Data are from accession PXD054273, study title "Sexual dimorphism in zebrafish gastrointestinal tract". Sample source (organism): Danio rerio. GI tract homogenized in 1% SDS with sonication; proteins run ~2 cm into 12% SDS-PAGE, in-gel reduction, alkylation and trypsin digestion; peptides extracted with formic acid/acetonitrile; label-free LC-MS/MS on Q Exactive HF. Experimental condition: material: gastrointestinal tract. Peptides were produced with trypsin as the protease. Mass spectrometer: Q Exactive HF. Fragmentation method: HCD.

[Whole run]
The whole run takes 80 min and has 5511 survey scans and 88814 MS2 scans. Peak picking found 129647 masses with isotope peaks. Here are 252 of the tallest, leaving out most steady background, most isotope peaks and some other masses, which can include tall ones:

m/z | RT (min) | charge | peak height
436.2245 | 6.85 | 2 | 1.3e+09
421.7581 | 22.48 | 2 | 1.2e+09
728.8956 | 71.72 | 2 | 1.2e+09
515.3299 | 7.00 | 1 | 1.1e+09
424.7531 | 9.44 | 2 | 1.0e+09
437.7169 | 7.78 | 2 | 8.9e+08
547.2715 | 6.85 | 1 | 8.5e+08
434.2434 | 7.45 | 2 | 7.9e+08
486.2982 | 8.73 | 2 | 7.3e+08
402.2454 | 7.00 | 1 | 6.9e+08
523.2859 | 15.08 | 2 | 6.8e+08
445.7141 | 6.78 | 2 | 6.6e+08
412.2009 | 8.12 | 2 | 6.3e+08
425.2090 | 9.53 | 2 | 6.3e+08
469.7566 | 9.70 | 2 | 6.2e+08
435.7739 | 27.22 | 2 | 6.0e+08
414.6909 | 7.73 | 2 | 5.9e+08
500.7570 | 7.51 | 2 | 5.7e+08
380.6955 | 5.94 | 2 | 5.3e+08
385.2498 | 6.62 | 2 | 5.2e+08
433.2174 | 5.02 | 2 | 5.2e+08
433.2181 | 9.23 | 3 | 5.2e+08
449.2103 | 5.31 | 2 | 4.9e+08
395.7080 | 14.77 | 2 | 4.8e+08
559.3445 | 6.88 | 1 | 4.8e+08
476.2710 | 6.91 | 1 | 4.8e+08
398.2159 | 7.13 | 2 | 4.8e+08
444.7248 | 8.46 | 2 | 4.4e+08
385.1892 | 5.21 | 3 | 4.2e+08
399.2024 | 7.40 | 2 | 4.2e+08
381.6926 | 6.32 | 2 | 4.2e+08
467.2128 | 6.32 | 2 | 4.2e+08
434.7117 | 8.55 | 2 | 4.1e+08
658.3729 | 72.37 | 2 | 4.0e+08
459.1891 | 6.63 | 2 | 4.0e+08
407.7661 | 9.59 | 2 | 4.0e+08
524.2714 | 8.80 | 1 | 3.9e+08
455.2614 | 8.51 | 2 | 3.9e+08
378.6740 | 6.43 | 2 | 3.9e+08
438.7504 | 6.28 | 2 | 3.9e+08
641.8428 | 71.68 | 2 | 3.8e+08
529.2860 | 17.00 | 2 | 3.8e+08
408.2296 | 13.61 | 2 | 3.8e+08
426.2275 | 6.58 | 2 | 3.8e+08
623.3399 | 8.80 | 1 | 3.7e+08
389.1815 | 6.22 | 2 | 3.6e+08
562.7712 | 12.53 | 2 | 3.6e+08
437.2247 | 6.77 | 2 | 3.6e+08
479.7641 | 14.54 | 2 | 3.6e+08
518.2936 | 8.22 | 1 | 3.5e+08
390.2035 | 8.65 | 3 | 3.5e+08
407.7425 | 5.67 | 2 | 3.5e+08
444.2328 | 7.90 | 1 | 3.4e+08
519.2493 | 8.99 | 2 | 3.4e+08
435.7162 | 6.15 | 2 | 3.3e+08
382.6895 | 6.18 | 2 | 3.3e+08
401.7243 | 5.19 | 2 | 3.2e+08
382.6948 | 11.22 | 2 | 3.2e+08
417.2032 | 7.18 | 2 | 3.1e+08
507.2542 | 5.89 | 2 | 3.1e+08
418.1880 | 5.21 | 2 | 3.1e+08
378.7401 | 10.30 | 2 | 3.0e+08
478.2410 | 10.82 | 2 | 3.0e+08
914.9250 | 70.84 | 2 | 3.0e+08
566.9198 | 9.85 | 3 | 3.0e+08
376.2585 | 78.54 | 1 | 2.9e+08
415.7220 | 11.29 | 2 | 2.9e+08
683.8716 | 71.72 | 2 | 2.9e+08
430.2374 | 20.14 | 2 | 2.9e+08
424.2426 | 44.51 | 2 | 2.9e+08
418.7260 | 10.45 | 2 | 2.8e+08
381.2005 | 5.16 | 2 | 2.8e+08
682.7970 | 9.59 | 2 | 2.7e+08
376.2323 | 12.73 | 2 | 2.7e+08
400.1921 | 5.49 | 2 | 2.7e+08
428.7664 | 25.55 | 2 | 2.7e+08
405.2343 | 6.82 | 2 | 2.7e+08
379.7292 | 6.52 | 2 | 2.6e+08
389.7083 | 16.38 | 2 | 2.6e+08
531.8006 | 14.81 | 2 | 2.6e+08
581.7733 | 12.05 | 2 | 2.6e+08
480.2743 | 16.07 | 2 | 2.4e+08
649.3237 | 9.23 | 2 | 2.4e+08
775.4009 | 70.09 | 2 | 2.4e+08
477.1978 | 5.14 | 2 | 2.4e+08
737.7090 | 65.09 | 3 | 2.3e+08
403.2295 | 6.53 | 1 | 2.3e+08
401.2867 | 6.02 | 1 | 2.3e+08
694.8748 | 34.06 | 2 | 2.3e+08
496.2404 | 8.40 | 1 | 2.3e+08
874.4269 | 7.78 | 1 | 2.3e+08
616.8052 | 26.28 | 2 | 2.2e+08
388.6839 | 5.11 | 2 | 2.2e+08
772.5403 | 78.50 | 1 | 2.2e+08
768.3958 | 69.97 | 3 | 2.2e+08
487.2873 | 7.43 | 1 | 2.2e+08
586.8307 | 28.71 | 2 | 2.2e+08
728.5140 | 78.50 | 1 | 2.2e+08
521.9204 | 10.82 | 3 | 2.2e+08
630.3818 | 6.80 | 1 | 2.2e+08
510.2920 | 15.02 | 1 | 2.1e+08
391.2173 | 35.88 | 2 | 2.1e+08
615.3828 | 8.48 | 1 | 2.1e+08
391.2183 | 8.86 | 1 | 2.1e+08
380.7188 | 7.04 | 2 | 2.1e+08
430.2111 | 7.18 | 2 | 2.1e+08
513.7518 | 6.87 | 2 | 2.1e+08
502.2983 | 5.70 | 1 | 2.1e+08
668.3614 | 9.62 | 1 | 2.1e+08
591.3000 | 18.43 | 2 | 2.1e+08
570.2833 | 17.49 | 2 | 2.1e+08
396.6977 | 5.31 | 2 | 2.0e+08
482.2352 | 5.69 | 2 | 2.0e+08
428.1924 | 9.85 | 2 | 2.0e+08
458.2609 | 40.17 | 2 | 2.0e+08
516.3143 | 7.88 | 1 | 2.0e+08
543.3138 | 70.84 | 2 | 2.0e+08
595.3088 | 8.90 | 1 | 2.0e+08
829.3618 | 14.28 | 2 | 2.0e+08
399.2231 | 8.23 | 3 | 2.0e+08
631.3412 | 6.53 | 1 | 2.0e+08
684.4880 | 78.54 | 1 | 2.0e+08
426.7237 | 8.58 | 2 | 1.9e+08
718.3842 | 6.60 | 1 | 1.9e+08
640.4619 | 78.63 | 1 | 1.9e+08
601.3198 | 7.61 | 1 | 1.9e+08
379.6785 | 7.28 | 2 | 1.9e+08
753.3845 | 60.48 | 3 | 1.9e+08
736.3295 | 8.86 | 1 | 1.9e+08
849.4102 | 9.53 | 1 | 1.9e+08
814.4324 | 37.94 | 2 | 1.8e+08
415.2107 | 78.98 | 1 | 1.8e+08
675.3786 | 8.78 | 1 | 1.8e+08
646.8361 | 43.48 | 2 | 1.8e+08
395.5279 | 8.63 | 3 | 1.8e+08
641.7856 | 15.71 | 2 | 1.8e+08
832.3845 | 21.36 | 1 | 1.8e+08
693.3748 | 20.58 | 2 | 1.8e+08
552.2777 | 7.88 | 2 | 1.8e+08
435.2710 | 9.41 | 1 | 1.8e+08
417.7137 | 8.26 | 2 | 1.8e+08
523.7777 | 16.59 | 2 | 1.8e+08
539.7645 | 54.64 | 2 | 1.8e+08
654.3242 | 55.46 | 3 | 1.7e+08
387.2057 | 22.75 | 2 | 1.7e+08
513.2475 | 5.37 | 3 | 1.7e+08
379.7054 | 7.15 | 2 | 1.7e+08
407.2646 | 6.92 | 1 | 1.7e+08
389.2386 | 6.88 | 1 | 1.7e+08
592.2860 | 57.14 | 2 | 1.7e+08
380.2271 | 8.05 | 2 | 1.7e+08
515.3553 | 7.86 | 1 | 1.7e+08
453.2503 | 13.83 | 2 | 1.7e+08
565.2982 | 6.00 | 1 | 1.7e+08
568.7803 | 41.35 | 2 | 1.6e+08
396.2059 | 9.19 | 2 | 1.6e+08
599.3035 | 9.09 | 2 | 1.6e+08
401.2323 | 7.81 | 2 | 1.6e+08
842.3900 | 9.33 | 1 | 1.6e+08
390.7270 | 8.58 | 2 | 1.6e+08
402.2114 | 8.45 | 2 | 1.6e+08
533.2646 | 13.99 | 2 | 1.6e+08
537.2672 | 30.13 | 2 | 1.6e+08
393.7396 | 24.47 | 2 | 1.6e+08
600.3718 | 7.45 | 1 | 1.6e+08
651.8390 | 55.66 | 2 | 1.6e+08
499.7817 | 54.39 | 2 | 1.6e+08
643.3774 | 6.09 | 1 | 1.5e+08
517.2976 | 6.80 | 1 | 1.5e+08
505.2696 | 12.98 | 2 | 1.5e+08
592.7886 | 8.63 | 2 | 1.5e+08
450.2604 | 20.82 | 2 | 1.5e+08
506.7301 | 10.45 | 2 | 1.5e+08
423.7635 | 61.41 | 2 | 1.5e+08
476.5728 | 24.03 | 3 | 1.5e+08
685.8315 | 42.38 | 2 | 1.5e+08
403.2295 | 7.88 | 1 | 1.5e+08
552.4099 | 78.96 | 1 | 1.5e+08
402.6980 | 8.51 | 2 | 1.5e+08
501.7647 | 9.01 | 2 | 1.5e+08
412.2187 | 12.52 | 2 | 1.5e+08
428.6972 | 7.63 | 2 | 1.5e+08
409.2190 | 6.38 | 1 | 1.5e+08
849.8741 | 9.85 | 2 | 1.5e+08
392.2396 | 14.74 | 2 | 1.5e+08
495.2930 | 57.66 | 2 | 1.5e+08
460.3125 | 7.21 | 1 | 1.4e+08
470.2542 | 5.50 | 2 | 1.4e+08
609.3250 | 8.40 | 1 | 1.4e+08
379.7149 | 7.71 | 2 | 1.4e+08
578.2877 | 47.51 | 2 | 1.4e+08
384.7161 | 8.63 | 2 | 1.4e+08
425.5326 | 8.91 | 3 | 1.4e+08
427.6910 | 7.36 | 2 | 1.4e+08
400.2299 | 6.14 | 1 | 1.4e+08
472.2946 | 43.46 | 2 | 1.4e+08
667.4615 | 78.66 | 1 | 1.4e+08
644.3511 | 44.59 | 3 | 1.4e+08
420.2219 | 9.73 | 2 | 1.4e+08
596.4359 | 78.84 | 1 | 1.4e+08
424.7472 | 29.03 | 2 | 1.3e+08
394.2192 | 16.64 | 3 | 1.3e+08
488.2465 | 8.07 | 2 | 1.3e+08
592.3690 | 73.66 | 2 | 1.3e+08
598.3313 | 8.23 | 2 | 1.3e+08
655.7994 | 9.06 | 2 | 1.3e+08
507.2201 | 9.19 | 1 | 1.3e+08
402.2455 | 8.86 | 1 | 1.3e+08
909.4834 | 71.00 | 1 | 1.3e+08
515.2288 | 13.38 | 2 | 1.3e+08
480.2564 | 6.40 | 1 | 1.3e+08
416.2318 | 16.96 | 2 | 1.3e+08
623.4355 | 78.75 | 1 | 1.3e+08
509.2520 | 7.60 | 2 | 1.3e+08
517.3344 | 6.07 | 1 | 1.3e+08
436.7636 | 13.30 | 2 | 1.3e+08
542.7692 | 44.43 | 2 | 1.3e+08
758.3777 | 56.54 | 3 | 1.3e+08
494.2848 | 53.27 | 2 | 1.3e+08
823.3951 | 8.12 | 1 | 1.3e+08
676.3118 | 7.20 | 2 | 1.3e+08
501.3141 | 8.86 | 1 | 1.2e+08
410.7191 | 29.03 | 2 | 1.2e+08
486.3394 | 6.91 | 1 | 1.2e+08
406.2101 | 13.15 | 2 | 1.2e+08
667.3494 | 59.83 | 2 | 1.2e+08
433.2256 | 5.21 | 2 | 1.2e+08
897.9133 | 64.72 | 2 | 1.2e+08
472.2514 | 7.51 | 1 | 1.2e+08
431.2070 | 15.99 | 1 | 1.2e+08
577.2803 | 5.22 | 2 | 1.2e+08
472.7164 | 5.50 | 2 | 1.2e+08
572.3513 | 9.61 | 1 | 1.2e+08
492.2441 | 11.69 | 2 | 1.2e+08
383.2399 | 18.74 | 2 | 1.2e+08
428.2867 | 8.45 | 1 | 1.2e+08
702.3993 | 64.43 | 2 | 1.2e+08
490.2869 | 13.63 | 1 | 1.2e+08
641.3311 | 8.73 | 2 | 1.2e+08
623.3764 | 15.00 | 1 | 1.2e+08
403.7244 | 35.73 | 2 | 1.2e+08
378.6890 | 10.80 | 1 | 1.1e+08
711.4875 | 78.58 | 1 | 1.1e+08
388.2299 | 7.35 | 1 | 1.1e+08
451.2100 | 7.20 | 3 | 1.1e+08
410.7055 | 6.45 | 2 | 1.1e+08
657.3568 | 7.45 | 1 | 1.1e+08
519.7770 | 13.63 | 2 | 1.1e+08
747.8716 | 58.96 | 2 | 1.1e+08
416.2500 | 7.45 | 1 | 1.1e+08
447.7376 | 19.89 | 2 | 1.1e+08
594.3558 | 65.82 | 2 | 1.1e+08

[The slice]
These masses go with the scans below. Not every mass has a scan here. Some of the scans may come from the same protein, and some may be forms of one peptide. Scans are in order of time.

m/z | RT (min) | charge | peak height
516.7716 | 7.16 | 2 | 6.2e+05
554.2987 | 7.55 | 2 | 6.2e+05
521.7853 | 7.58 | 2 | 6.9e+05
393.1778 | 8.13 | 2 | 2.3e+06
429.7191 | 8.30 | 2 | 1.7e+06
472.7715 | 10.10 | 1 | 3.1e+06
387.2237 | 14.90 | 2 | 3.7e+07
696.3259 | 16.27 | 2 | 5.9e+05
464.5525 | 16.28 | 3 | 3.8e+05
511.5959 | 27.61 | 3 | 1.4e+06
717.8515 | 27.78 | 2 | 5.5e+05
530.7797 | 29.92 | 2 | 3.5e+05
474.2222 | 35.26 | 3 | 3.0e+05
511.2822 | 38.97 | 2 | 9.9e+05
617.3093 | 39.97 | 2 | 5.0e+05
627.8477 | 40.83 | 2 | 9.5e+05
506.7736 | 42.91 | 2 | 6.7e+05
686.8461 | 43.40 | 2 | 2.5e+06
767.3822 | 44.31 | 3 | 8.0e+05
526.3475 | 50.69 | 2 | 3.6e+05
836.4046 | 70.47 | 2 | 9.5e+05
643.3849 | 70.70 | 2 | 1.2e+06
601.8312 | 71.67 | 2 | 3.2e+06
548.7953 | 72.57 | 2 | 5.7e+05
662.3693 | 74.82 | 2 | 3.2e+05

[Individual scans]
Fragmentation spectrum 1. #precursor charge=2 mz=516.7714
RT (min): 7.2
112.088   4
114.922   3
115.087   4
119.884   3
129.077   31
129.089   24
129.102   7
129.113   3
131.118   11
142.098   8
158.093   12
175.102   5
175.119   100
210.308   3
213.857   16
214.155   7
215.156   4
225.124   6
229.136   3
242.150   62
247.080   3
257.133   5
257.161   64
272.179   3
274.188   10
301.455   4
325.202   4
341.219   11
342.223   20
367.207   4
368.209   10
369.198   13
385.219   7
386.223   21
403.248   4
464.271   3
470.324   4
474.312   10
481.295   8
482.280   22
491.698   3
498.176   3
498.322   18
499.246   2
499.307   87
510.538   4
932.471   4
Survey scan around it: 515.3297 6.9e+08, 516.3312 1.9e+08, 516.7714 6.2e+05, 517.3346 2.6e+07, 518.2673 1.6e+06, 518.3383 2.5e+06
Fragment matches: no assignments
Rank 1: no peptide assigned

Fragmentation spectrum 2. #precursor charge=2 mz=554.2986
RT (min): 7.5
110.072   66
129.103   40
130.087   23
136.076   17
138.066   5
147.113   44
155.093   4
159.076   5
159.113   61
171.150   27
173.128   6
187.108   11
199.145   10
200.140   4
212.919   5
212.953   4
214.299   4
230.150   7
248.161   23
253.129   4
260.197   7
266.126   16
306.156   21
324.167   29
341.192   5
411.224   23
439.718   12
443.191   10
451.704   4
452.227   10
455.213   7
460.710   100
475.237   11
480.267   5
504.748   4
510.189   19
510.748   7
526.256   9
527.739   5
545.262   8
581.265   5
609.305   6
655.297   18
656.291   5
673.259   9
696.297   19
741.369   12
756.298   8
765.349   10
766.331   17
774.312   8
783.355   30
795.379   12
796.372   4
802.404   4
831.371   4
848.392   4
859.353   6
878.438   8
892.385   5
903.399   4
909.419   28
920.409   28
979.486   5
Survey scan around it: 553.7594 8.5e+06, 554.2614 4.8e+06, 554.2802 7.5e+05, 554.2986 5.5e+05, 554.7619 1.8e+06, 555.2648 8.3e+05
Fragment matches:
y1: 147.113
y2: 260.197
y8: 878.438
y9: 979.486
b2: 230.150
b8: 848.392
y1-H2O: 129.103
y1-NH3: 130.087
b8-NH3: 831.371
Rank 1: KTVETSSDIK
How sure: 0.65
Other possibilities: none in contention
From: Zinc transporter Slc39a7 (slc39a7, Q9PUB8), if the peptide is right

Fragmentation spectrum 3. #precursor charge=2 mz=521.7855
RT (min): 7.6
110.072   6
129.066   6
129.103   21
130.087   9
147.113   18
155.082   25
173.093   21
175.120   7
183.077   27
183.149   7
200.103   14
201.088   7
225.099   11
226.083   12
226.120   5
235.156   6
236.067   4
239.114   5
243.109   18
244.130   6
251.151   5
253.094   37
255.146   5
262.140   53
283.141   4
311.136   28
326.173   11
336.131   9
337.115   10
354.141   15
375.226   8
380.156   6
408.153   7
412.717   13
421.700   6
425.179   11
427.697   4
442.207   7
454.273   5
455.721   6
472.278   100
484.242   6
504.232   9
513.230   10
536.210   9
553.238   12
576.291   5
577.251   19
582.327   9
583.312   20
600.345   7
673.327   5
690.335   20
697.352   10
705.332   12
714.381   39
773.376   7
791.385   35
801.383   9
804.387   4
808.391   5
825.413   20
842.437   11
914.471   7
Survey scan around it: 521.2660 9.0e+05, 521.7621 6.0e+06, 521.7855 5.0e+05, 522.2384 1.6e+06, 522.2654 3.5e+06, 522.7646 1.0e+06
Fragment matches:
y1: 175.120
y6: 673.327
y7: 801.383
y8: 914.471
Rank 1: KLQESAPNR
How sure: 0.80
Other possibilities: none in contention
From: Translationally-controlled tumor protein homolog (tpt1, Q9DGK4), if the peptide is right

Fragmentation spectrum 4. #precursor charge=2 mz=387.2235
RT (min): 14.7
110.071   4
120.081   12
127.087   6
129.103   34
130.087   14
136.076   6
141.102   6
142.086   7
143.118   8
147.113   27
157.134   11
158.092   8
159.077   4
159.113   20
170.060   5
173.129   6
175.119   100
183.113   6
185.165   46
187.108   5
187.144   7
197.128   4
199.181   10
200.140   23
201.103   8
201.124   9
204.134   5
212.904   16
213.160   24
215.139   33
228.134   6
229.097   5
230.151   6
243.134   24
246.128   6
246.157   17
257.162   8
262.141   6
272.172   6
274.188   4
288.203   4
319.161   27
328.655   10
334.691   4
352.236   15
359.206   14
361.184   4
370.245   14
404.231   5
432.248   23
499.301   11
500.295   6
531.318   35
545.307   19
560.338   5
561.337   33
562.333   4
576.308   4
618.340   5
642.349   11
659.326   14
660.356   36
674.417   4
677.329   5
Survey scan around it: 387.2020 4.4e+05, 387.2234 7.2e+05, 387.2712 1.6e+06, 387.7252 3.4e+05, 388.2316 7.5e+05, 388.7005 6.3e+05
Fragment matches:
y1: 147.113
y2: 262.141
y3: 319.161
y4: 432.248
y5: 531.318
y6: 660.356
b2: 243.134
y1-H2O: 129.103
y1-NH3: 130.087
y6-H2O: 642.349
a2: 215.139
Rank 1: IEVIGDK
How sure: 0.98
Other possibilities: none in contention
From: Protein kinase C (prkcaa, A0A8M9PM31)

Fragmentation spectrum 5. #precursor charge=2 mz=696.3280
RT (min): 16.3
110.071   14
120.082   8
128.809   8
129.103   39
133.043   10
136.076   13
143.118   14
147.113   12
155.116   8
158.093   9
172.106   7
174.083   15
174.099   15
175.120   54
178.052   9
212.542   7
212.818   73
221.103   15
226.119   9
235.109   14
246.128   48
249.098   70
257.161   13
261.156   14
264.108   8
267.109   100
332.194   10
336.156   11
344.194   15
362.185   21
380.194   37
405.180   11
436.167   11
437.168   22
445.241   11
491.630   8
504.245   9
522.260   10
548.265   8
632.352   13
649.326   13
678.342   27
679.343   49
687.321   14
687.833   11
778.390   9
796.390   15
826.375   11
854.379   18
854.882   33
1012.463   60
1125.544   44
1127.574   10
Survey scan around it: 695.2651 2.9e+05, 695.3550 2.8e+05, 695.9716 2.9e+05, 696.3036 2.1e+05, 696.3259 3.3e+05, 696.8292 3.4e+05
Fragment matches:
y1: 147.113
y2: 261.156
y3: 332.194
y5: 548.265
y7: 796.390
y9: 1012.463
y10: 1125.544
b2: 267.109
b3: 380.194
y1-H2O: 129.103
b2-H2O: 249.098
b3-H2O: 362.185
b7-H2O: 826.375
precursor-H2O^2+: 687.321
internal-FTS: 336.156
immonium H: 110.071
immonium F: 120.082
Rank 1: EHISEFTSEANK
How sure: 0.99
Other possibilities: none in contention
From: 2',3'-cyclic-nucleotide 3'-phosphodiesterase (cnp, A0AC58J1L0)

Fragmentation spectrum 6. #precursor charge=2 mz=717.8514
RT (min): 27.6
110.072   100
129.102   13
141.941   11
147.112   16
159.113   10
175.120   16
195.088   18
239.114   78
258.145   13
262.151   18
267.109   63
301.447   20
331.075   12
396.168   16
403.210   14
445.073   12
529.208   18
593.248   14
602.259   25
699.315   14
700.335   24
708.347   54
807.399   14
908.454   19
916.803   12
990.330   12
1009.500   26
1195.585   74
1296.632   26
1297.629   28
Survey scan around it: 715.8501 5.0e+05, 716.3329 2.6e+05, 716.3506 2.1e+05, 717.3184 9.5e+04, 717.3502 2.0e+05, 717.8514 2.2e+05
Fragment matches: no assignments
Rank 1: none found

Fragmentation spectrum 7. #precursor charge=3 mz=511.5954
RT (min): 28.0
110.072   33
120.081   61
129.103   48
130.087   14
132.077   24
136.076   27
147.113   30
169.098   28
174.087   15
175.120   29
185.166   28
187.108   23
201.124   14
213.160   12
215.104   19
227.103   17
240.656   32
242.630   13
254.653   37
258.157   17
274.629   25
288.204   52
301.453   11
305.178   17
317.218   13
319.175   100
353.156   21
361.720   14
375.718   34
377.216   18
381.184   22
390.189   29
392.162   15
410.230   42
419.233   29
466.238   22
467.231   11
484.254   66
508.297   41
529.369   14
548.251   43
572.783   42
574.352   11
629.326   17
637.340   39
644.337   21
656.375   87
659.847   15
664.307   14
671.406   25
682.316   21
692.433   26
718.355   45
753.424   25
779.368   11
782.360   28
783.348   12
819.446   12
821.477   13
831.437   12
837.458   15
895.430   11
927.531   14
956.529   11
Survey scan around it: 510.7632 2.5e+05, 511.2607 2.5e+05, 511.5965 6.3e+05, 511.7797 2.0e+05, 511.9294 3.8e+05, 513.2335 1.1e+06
Fragment matches:
y1: 147.113
y5: 574.352
y6: 671.406
y9: 927.531
y12^2+: 659.847
b2: 215.104
y1-H2O: 129.103
y1-NH3: 130.087
b9-CH4SO: 895.430
a2: 187.108
immonium F: 120.081
Rank 1: VDPFM[Oxidation]ANAPAEVKK
How sure: 0.90
Other possibilities: none in contention
From: Translationally-controlled tumor protein homolog (tpt1, Q9DGK4)

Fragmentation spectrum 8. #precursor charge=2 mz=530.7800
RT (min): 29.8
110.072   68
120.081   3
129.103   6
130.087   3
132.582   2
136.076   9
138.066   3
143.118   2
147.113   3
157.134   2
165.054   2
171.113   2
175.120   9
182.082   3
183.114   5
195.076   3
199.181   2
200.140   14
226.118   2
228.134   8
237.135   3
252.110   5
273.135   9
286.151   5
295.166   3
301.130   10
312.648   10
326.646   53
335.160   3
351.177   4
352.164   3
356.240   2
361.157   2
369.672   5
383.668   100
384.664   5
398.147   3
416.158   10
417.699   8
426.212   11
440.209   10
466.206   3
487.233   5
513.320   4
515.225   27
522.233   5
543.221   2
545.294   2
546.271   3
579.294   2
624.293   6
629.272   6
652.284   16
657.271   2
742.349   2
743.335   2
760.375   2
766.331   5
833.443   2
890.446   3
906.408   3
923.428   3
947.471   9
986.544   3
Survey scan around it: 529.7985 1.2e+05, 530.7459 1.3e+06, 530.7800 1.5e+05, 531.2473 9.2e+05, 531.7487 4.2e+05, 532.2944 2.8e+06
Fragment matches:
y1: 147.113
y8: 890.446
y9: 947.471
b2: 171.113
b3: 228.134
y1-H2O: 129.103
y1-NH3: 130.087
a2: 143.118
a3: 200.140
Rank 1: LGGDESLLEK
How sure: 0.90
Other possibilities: none in contention
From: Protein phosphatase 6, regulatory subunit 2a (ppp6r2a, Q5RGI5)

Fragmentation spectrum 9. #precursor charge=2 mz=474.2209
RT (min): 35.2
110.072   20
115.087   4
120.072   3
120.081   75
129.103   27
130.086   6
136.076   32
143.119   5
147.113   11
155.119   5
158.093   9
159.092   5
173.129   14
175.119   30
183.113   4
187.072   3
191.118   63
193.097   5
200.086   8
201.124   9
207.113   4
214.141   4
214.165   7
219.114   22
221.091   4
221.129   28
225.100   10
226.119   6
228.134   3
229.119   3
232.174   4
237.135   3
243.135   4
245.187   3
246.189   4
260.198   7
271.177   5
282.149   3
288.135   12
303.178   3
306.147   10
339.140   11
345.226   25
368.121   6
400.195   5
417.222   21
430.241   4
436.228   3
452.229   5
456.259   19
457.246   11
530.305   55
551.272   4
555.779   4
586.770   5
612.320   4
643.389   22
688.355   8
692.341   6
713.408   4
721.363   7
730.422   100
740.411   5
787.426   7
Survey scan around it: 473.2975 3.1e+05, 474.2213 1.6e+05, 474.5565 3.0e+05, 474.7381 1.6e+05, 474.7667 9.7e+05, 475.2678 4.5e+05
Fragment matches: no assignments
Rank 1: no peptide assigned

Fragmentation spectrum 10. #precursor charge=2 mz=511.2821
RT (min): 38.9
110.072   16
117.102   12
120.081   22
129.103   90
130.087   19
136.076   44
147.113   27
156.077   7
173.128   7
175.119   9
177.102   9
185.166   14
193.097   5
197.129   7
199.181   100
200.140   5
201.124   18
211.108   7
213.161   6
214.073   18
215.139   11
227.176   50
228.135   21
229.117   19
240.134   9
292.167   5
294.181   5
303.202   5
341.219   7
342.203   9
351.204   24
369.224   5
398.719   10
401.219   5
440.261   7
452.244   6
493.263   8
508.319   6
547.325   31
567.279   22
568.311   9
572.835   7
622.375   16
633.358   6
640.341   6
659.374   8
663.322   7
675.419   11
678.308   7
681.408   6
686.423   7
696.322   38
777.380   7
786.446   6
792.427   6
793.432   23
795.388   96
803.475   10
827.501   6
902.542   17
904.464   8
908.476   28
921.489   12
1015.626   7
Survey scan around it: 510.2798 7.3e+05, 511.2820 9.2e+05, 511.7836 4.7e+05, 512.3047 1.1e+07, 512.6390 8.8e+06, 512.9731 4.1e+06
Fragment matches:
y1: 147.113
y2: 294.181
y3: 351.204
y5: 567.279
y6: 696.322
y7: 795.388
y8: 908.476
b2: 227.176
y1-H2O: 129.103
y1-NH3: 130.087
y6-H2O: 678.308
y7-H2O: 777.380
a2: 199.181
internal-LV-CO: 185.166
internal-VE-CO: 201.124
internal-VE-H2O: 211.108
internal-LV: 213.161
internal-VE: 229.117
internal-LVE: 342.203
immonium F: 120.081
Rank 1: ILVETDGFK
How sure: 0.99
Other possibilities: none in contention
From: Galectin (lgals3a, A0AB13A476)
Likely interfering peptide: LLNIQAPPR, 2+, precursor 511.31. Ions: y1 175.119, b3 341.219, y3 369.224, y4 440.261, y6 681.408

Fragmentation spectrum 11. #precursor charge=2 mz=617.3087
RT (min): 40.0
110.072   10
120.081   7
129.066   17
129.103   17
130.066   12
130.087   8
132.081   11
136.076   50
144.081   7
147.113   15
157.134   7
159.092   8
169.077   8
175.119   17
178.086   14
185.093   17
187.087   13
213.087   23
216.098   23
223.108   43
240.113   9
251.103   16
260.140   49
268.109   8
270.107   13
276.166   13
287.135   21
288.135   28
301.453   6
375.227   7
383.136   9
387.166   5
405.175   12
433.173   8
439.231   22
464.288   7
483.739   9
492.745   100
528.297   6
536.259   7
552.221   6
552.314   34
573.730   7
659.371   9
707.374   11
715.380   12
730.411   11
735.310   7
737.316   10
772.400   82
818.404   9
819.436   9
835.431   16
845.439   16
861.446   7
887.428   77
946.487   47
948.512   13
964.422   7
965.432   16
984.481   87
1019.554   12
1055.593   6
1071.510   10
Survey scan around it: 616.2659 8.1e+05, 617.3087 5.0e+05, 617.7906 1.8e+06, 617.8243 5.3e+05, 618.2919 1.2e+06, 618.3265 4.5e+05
Fragment matches:
y1: 147.113
y3: 375.227
y6: 659.371
y7: 730.411
y8: 845.439
y9: 946.487
b2: 288.135
y1-H2O: 129.103
y1-NH3: 130.087
a2: 260.140
immonium W: 159.092
Rank 1: TWTDAGNLVEK
How sure: 0.95
Other possibilities: none in contention
From: Glycogen debranching enzyme isoform X2 (agla, A0AC58H2E3)

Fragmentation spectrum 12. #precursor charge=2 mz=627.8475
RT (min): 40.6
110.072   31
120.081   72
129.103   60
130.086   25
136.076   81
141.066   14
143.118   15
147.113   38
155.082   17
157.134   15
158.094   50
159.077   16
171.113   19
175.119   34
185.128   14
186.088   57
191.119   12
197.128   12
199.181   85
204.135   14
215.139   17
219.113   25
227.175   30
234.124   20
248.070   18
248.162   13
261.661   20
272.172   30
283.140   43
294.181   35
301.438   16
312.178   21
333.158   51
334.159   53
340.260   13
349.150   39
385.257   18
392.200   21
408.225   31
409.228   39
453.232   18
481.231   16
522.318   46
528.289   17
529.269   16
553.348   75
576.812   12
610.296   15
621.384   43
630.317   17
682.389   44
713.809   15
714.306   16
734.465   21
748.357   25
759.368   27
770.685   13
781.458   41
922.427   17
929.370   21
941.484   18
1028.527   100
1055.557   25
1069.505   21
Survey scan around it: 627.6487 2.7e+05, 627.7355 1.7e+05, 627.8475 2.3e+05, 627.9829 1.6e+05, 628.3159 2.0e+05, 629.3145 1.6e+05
Fragment matches:
y1: 175.119
y3: 385.257
y5: 553.348
y6: 682.389
y7: 781.458
y8: 941.484
y9: 1028.527
b2: 227.175
y1-NH3: 158.094
a2: 199.181
Rank 1: LISC[Carbamidomethyl]VEPAPLR
How sure: 0.99
Other possibilities: none in contention
From: Protein phosphatase 6, regulatory subunit 2a (ppp6r2a, Q5RGI5)

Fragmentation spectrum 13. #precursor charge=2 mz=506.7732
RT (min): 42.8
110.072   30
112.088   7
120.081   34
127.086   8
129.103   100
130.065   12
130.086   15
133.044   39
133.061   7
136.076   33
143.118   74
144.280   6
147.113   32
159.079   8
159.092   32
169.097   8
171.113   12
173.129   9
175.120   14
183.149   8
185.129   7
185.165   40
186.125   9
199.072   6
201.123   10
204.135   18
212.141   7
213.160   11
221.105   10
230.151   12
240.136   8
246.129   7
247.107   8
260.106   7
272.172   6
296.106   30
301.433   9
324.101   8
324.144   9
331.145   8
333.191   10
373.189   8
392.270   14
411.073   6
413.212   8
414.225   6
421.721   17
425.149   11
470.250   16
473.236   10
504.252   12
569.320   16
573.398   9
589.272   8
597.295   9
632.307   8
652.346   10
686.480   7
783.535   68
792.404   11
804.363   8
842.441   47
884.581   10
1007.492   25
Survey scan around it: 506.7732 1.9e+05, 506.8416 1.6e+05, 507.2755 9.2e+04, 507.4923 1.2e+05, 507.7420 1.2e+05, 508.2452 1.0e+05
Fragment matches:
y1: 147.113
y2: 333.191
y3: 470.250
y4: 569.320
y6: 842.441
y6^2+: 421.721
b2: 171.113
b3: 331.145
y1-H2O: 129.103
y1-NH3: 130.086
y6-NH3^2+: 413.212
a2: 143.118
internal-C[Carbamidomethyl]LV: 373.189
immonium H: 110.072
immonium C(cam): 133.044
immonium W: 159.092
Rank 1: GIC[Carbamidomethyl]LVHWK
How sure: 0.99
Other possibilities: none in contention
From: Tripartite motif-containing protein 16-like (LOC100006950, A0A8M1Q7Z6)

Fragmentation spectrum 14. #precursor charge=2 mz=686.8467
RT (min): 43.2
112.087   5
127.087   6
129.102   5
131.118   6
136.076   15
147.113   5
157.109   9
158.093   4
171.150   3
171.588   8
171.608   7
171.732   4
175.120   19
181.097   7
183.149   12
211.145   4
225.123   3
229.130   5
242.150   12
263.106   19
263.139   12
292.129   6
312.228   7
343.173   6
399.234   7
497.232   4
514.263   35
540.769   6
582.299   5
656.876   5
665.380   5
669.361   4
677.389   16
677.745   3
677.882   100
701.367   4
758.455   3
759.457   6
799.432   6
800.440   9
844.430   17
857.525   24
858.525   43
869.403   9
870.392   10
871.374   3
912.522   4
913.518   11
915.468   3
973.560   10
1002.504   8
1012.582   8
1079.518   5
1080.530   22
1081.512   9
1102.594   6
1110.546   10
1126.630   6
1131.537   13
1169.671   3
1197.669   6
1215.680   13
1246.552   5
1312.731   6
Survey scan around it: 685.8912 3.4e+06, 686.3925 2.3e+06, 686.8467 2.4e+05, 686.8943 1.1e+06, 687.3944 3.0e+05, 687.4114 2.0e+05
Fragment matches:
y2: 263.139
y7: 844.430
y8: 915.468
y9: 1002.504
y10: 1131.537
b2: 242.150
b10: 1110.546
b2-NH3: 225.123
immonium R-NH3: 112.087
Rank 1: LQESAPNRVDPF
How sure: 0.75
Other possibilities: none in contention
From: Translationally-controlled tumor protein homolog (tpt1, Q9DGK4), if the peptide is right

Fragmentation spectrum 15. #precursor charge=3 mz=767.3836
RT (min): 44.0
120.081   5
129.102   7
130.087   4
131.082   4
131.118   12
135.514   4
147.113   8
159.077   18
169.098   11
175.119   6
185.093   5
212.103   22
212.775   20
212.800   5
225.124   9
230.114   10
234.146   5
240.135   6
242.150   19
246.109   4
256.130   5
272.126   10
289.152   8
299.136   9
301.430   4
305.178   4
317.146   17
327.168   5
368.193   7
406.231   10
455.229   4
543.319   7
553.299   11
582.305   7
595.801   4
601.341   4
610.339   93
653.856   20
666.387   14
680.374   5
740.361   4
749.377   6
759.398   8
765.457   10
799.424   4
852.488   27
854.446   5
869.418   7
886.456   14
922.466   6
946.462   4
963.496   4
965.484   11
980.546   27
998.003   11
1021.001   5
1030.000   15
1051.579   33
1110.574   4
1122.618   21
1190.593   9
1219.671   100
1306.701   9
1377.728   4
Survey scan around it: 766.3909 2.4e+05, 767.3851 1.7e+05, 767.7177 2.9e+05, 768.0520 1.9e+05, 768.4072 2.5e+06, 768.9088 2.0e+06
Fragment matches:
y1: 147.113
y5: 543.319
y8: 799.424
y9: 946.462
y11: 1190.593
y11^2+: 595.801
y16^2+: 886.456
y18^2+: 965.484
y19^2+: 1030.000
b2: 242.150
b7: 740.361
b10: 1110.574
y1-H2O: 129.102
y1-NH3: 130.087
y16-CH4SO^2+: 854.446
y19-CH4SO^2+: 998.003
y19-H2O^2+: 1021.001
b2-NH3: 225.124
immonium F: 120.081
Rank 1: LQESAPNRVDPFM[Oxidation]ANAPAEVK
How sure: 0.40
Other possibilities: none in contention
From: Translationally-controlled tumor protein homolog (tpt1, Q9DGK4), if the peptide is right

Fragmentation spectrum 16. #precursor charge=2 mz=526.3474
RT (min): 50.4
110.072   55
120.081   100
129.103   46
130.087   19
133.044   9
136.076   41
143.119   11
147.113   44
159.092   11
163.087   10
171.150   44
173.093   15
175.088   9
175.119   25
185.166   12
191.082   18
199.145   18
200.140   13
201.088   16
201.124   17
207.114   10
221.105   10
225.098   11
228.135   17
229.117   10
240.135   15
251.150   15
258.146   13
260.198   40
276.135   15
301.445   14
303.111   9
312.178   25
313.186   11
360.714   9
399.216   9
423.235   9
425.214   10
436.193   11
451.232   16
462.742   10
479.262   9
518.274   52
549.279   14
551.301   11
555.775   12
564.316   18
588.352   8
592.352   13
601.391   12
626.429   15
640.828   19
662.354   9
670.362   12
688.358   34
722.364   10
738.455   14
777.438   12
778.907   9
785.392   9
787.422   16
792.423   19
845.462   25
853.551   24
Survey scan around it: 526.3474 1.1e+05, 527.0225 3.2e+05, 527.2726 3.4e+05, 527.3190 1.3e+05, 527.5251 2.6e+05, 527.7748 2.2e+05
Fragment matches:
y1: 147.113
y6: 626.429
y8: 853.551
b2: 199.145
b3: 313.186
y1-H2O: 129.103
y1-NH3: 130.087
y2-H2O: 200.140
y2-NH3: 201.124
a2: 171.150
Rank 1: VVNIVPVIAK
How sure: 0.45
Other possibilities: none in contention
From: Septin 9a isoform 2 (septin9a, A0AB13ABE0), if the peptide is right
Likely interfering peptide: LPSHNIYGLGEHVHQTFR, 4+, precursor 527.02. Ions: y1 175.119, y3 423.235, b5 549.279, y5 688.358, y6 787.422

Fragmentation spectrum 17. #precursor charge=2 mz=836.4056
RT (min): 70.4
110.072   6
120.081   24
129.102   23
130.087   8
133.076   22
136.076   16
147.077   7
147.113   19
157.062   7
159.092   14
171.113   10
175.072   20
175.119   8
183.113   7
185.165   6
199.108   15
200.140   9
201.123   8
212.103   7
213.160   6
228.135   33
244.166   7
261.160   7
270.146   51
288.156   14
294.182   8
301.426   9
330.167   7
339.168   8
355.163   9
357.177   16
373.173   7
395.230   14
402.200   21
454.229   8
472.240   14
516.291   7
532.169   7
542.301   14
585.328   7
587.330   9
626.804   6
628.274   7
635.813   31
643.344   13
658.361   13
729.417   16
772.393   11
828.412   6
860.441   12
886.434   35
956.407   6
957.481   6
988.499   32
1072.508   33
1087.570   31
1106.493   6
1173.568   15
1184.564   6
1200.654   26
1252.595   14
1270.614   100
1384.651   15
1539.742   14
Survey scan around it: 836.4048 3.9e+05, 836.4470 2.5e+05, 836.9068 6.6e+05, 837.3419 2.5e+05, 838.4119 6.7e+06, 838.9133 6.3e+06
Fragment matches:
y1: 147.113
y2: 294.182
y3: 395.230
y4: 542.301
y5: 643.344
y6: 772.393
y7: 886.434
y8: 1072.508
y9: 1173.568
y10: 1270.614
y10^2+: 635.813
y11: 1384.651
b2: 175.072
b3: 288.156
b4: 402.200
y1-H2O: 129.102
y1-NH3: 130.087
y10-H2O: 1252.595
y10-H2O^2+: 626.804
b2-H2O: 157.062
b3-H2O: 270.146
a2: 147.077
internal-PT-CO: 171.113
internal-SL-H2O: 183.113
internal-PT: 199.108
internal-LN-CO: 200.140
internal-SL: 201.123
internal-NP: 212.103
internal-LN: 228.135
internal-PTWNE: 628.274
immonium F: 120.081
immonium W: 159.092
Rank 1: SSLNPTWNETFTFK
How sure: 0.99
Other possibilities: none in contention
From: Protein kinase C (prkcaa, A0A8M9PM31)

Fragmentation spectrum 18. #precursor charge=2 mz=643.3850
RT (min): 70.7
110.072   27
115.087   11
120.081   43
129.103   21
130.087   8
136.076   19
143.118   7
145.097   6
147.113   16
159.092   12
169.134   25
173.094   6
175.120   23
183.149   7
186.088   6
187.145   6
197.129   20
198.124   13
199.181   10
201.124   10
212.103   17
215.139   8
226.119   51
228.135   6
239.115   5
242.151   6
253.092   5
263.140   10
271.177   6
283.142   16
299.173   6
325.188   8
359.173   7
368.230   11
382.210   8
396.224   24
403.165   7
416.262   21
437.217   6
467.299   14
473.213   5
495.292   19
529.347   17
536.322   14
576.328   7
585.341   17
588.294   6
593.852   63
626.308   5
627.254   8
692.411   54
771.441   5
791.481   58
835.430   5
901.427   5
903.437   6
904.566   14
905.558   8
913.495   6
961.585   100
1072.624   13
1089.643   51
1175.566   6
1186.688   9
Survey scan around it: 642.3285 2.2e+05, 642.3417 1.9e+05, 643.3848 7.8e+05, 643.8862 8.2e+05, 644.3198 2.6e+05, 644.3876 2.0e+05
Fragment matches:
y1: 175.120
y4: 416.262
y5: 529.347
y6: 692.411
y7: 791.481
y8: 904.566
y9: 961.585
y10: 1089.643
y11: 1186.688
y11^2+: 593.852
b2: 197.129
b3: 325.188
b4: 382.210
b5: 495.292
y2-NH3: 271.177
y10-NH3: 1072.624
y11-NH3^2+: 585.341
a2: 169.134
a5: 467.299
internal-QG: 186.088
internal-PQ-CO: 198.124
internal-PQ: 226.119
internal-LGA: 242.151
internal-VY: 263.140
internal-PQG: 283.142
internal-QGL: 299.173
internal-PQGL: 396.224
immonium Y: 136.076
Rank 1: VPQGLVYLGALR
How sure: 0.99
Other possibilities: none in contention
From: Queuosine 5'-phosphate N-glycosylase/hydrolase (qng1, A4FUL9)

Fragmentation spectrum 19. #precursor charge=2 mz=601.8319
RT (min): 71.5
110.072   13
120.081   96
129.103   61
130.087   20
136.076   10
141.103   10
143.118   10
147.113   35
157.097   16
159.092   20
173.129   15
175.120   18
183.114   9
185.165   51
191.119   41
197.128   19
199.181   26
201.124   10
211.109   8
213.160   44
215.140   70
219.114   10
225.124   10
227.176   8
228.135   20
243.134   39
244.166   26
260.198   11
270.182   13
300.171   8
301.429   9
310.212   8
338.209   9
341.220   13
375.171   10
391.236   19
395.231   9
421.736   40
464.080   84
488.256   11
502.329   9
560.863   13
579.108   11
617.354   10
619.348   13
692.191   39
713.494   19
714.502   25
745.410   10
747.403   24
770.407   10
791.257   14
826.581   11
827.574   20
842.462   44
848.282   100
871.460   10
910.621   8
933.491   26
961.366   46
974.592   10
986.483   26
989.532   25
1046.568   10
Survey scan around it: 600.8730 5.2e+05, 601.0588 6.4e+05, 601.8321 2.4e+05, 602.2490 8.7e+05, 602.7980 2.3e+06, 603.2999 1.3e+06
Fragment matches:
y1: 147.113
y2: 244.166
y3: 391.236
y5: 619.348
y6: 747.403
y7: 933.491
y8: 1046.568
b2: 157.097
b3: 270.182
y1-NH3: 130.087
a2: 129.103
immonium F: 120.081
immonium W: 159.092
Rank 1: GVLWQEVFPK
How sure: 0.99
Other possibilities: none in contention
From: Glycogen debranching enzyme isoform X2 (agla, A0AC58H2E3)
Likely interfering peptide: LNM[Oxidation]ILVQILK, 2+, precursor 600.87. Ions: b2 228.135, y2 260.198, b3 375.171, b4 488.256, y6 713.494, y7 826.581

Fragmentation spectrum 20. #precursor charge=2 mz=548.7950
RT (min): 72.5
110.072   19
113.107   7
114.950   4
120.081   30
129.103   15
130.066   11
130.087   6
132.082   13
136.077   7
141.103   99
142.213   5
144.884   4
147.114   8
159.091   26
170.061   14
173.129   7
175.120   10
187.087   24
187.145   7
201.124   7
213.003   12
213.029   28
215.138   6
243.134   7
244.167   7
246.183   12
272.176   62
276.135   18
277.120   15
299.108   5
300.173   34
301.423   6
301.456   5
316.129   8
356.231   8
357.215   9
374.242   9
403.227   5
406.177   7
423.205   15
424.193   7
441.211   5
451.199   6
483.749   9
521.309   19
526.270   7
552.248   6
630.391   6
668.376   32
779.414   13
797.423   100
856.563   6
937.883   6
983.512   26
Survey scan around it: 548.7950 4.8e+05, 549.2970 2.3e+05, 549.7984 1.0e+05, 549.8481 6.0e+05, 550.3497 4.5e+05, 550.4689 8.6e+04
Fragment matches:
y1: 147.114
y2: 246.183
y3: 374.242
y4: 521.309
y5: 668.376
y6: 797.423
y7: 983.512
b2: 300.173
y1-H2O: 129.103
y1-NH3: 130.087
y3-H2O: 356.231
y3-NH3: 357.215
y6-H2O: 779.414
a2: 272.176
internal-FQ: 276.135
internal-EF: 277.120
internal-WE: 316.129
internal-EFF-H2O: 406.177
internal-FFQ: 423.205
internal-EFF: 424.193
internal-EFFQ: 552.248
immonium F: 120.081
immonium W: 159.091
Rank 1: LWEFFQVK
How sure: 0.99
Other possibilities: none in contention
From: Glycogen debranching enzyme isoform X2 (agla, A0AC58H2E3)

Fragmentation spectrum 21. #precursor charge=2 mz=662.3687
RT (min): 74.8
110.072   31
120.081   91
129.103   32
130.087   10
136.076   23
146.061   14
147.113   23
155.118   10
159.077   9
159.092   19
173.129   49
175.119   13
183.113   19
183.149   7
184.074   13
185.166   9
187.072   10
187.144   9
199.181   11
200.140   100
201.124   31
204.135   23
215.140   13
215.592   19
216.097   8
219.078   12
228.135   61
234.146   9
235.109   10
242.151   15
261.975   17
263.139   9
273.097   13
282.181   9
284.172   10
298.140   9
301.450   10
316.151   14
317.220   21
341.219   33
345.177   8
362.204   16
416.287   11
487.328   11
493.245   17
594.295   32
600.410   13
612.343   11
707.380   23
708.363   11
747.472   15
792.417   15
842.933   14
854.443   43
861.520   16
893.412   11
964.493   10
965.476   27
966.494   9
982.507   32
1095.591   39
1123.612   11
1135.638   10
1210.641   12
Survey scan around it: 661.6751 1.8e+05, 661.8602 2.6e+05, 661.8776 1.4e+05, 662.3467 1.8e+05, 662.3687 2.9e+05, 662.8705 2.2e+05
Fragment matches:
y1: 147.113
y2: 204.135
y3: 317.220
y4: 416.287
y5: 487.328
y6: 600.410
y7: 747.472
y8: 861.520
y10: 1123.612
y11: 1210.641
b2: 201.124
b3: 316.151
y1-H2O: 129.103
y1-NH3: 130.087
b2-H2O: 183.113
b3-H2O: 298.140
a2: 173.129
internal-AVLG: 341.219
immonium F: 120.081
Rank 1: LSDFNFLAVLGK
How sure: 0.99
Other possibilities: none in contention
From: Protein kinase C (prkcaa, A0A8M9PM31)

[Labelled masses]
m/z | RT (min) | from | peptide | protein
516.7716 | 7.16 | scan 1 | no label | -
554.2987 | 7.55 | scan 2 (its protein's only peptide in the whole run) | KTVETSSDIK (uncertain) | slc39a7, if the peptide is right (rests on one peptide)
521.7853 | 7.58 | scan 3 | KLQESAPNR (uncertain) | tpt1, if the peptide is right
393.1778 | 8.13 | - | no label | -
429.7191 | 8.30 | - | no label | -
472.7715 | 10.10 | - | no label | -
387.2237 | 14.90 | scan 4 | IEVIGDK | prkcaa
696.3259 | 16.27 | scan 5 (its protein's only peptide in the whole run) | EHISEFTSEANK | cnp (rests on one peptide)
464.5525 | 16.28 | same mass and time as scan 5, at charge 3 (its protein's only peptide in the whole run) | EHISEFTSEANK | cnp (rests on one peptide)
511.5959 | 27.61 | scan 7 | VDPFM[Oxidation]ANAPAEVKK | tpt1
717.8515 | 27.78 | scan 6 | no label | -
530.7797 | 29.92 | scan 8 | LGGDESLLEK | ppp6r2a
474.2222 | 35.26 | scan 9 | no label | -
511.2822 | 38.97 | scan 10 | ILVETDGFK | lgals3a
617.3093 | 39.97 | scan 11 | TWTDAGNLVEK | agla
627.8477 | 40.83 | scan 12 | LISC[Carbamidomethyl]VEPAPLR | ppp6r2a
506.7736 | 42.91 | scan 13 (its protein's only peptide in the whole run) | GIC[Carbamidomethyl]LVHWK | Tripartite motif-containing protein 16-like (A0A8M1Q7Z6) (rests on one peptide)
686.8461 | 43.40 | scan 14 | LQESAPNRVDPF (uncertain) | tpt1, if the peptide is right
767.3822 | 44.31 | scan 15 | LQESAPNRVDPFM[Oxidation]ANAPAEVK (only a guess) | tpt1, if the peptide is right
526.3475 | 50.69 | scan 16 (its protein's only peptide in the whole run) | VVNIVPVIAK (only a guess) | septin9a, if the peptide is right (rests on one peptide)
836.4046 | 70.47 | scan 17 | SSLNPTWNETFTFK | prkcaa
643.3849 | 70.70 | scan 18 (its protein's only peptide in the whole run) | VPQGLVYLGALR | qng1 (rests on one peptide)
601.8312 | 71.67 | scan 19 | GVLWQEVFPK | agla
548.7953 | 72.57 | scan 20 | LWEFFQVK | agla
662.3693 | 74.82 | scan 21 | LSDFNFLAVLGK | prkcaa

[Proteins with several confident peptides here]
- Scans 4, 17 and 21: 3 peptides of Protein kinase C (prkcaa, A0A8M9PM31). These scans cover residues 164-170, 215-228 and 343-354 of its 679 residues.
- Scans 8 and 12: 2 peptides of Protein phosphatase 6, regulatory subunit 2a (ppp6r2a, Q5RGI5). These scans cover residues 96-105 and 169-179 of its 878 residues.
- Scans 11, 19 and 20: 3 peptides of Glycogen debranching enzyme isoform X2 (agla, A0AC58H2E3). These scans cover residues 193-203, 286-295 and 298-305 of its 1533 residues.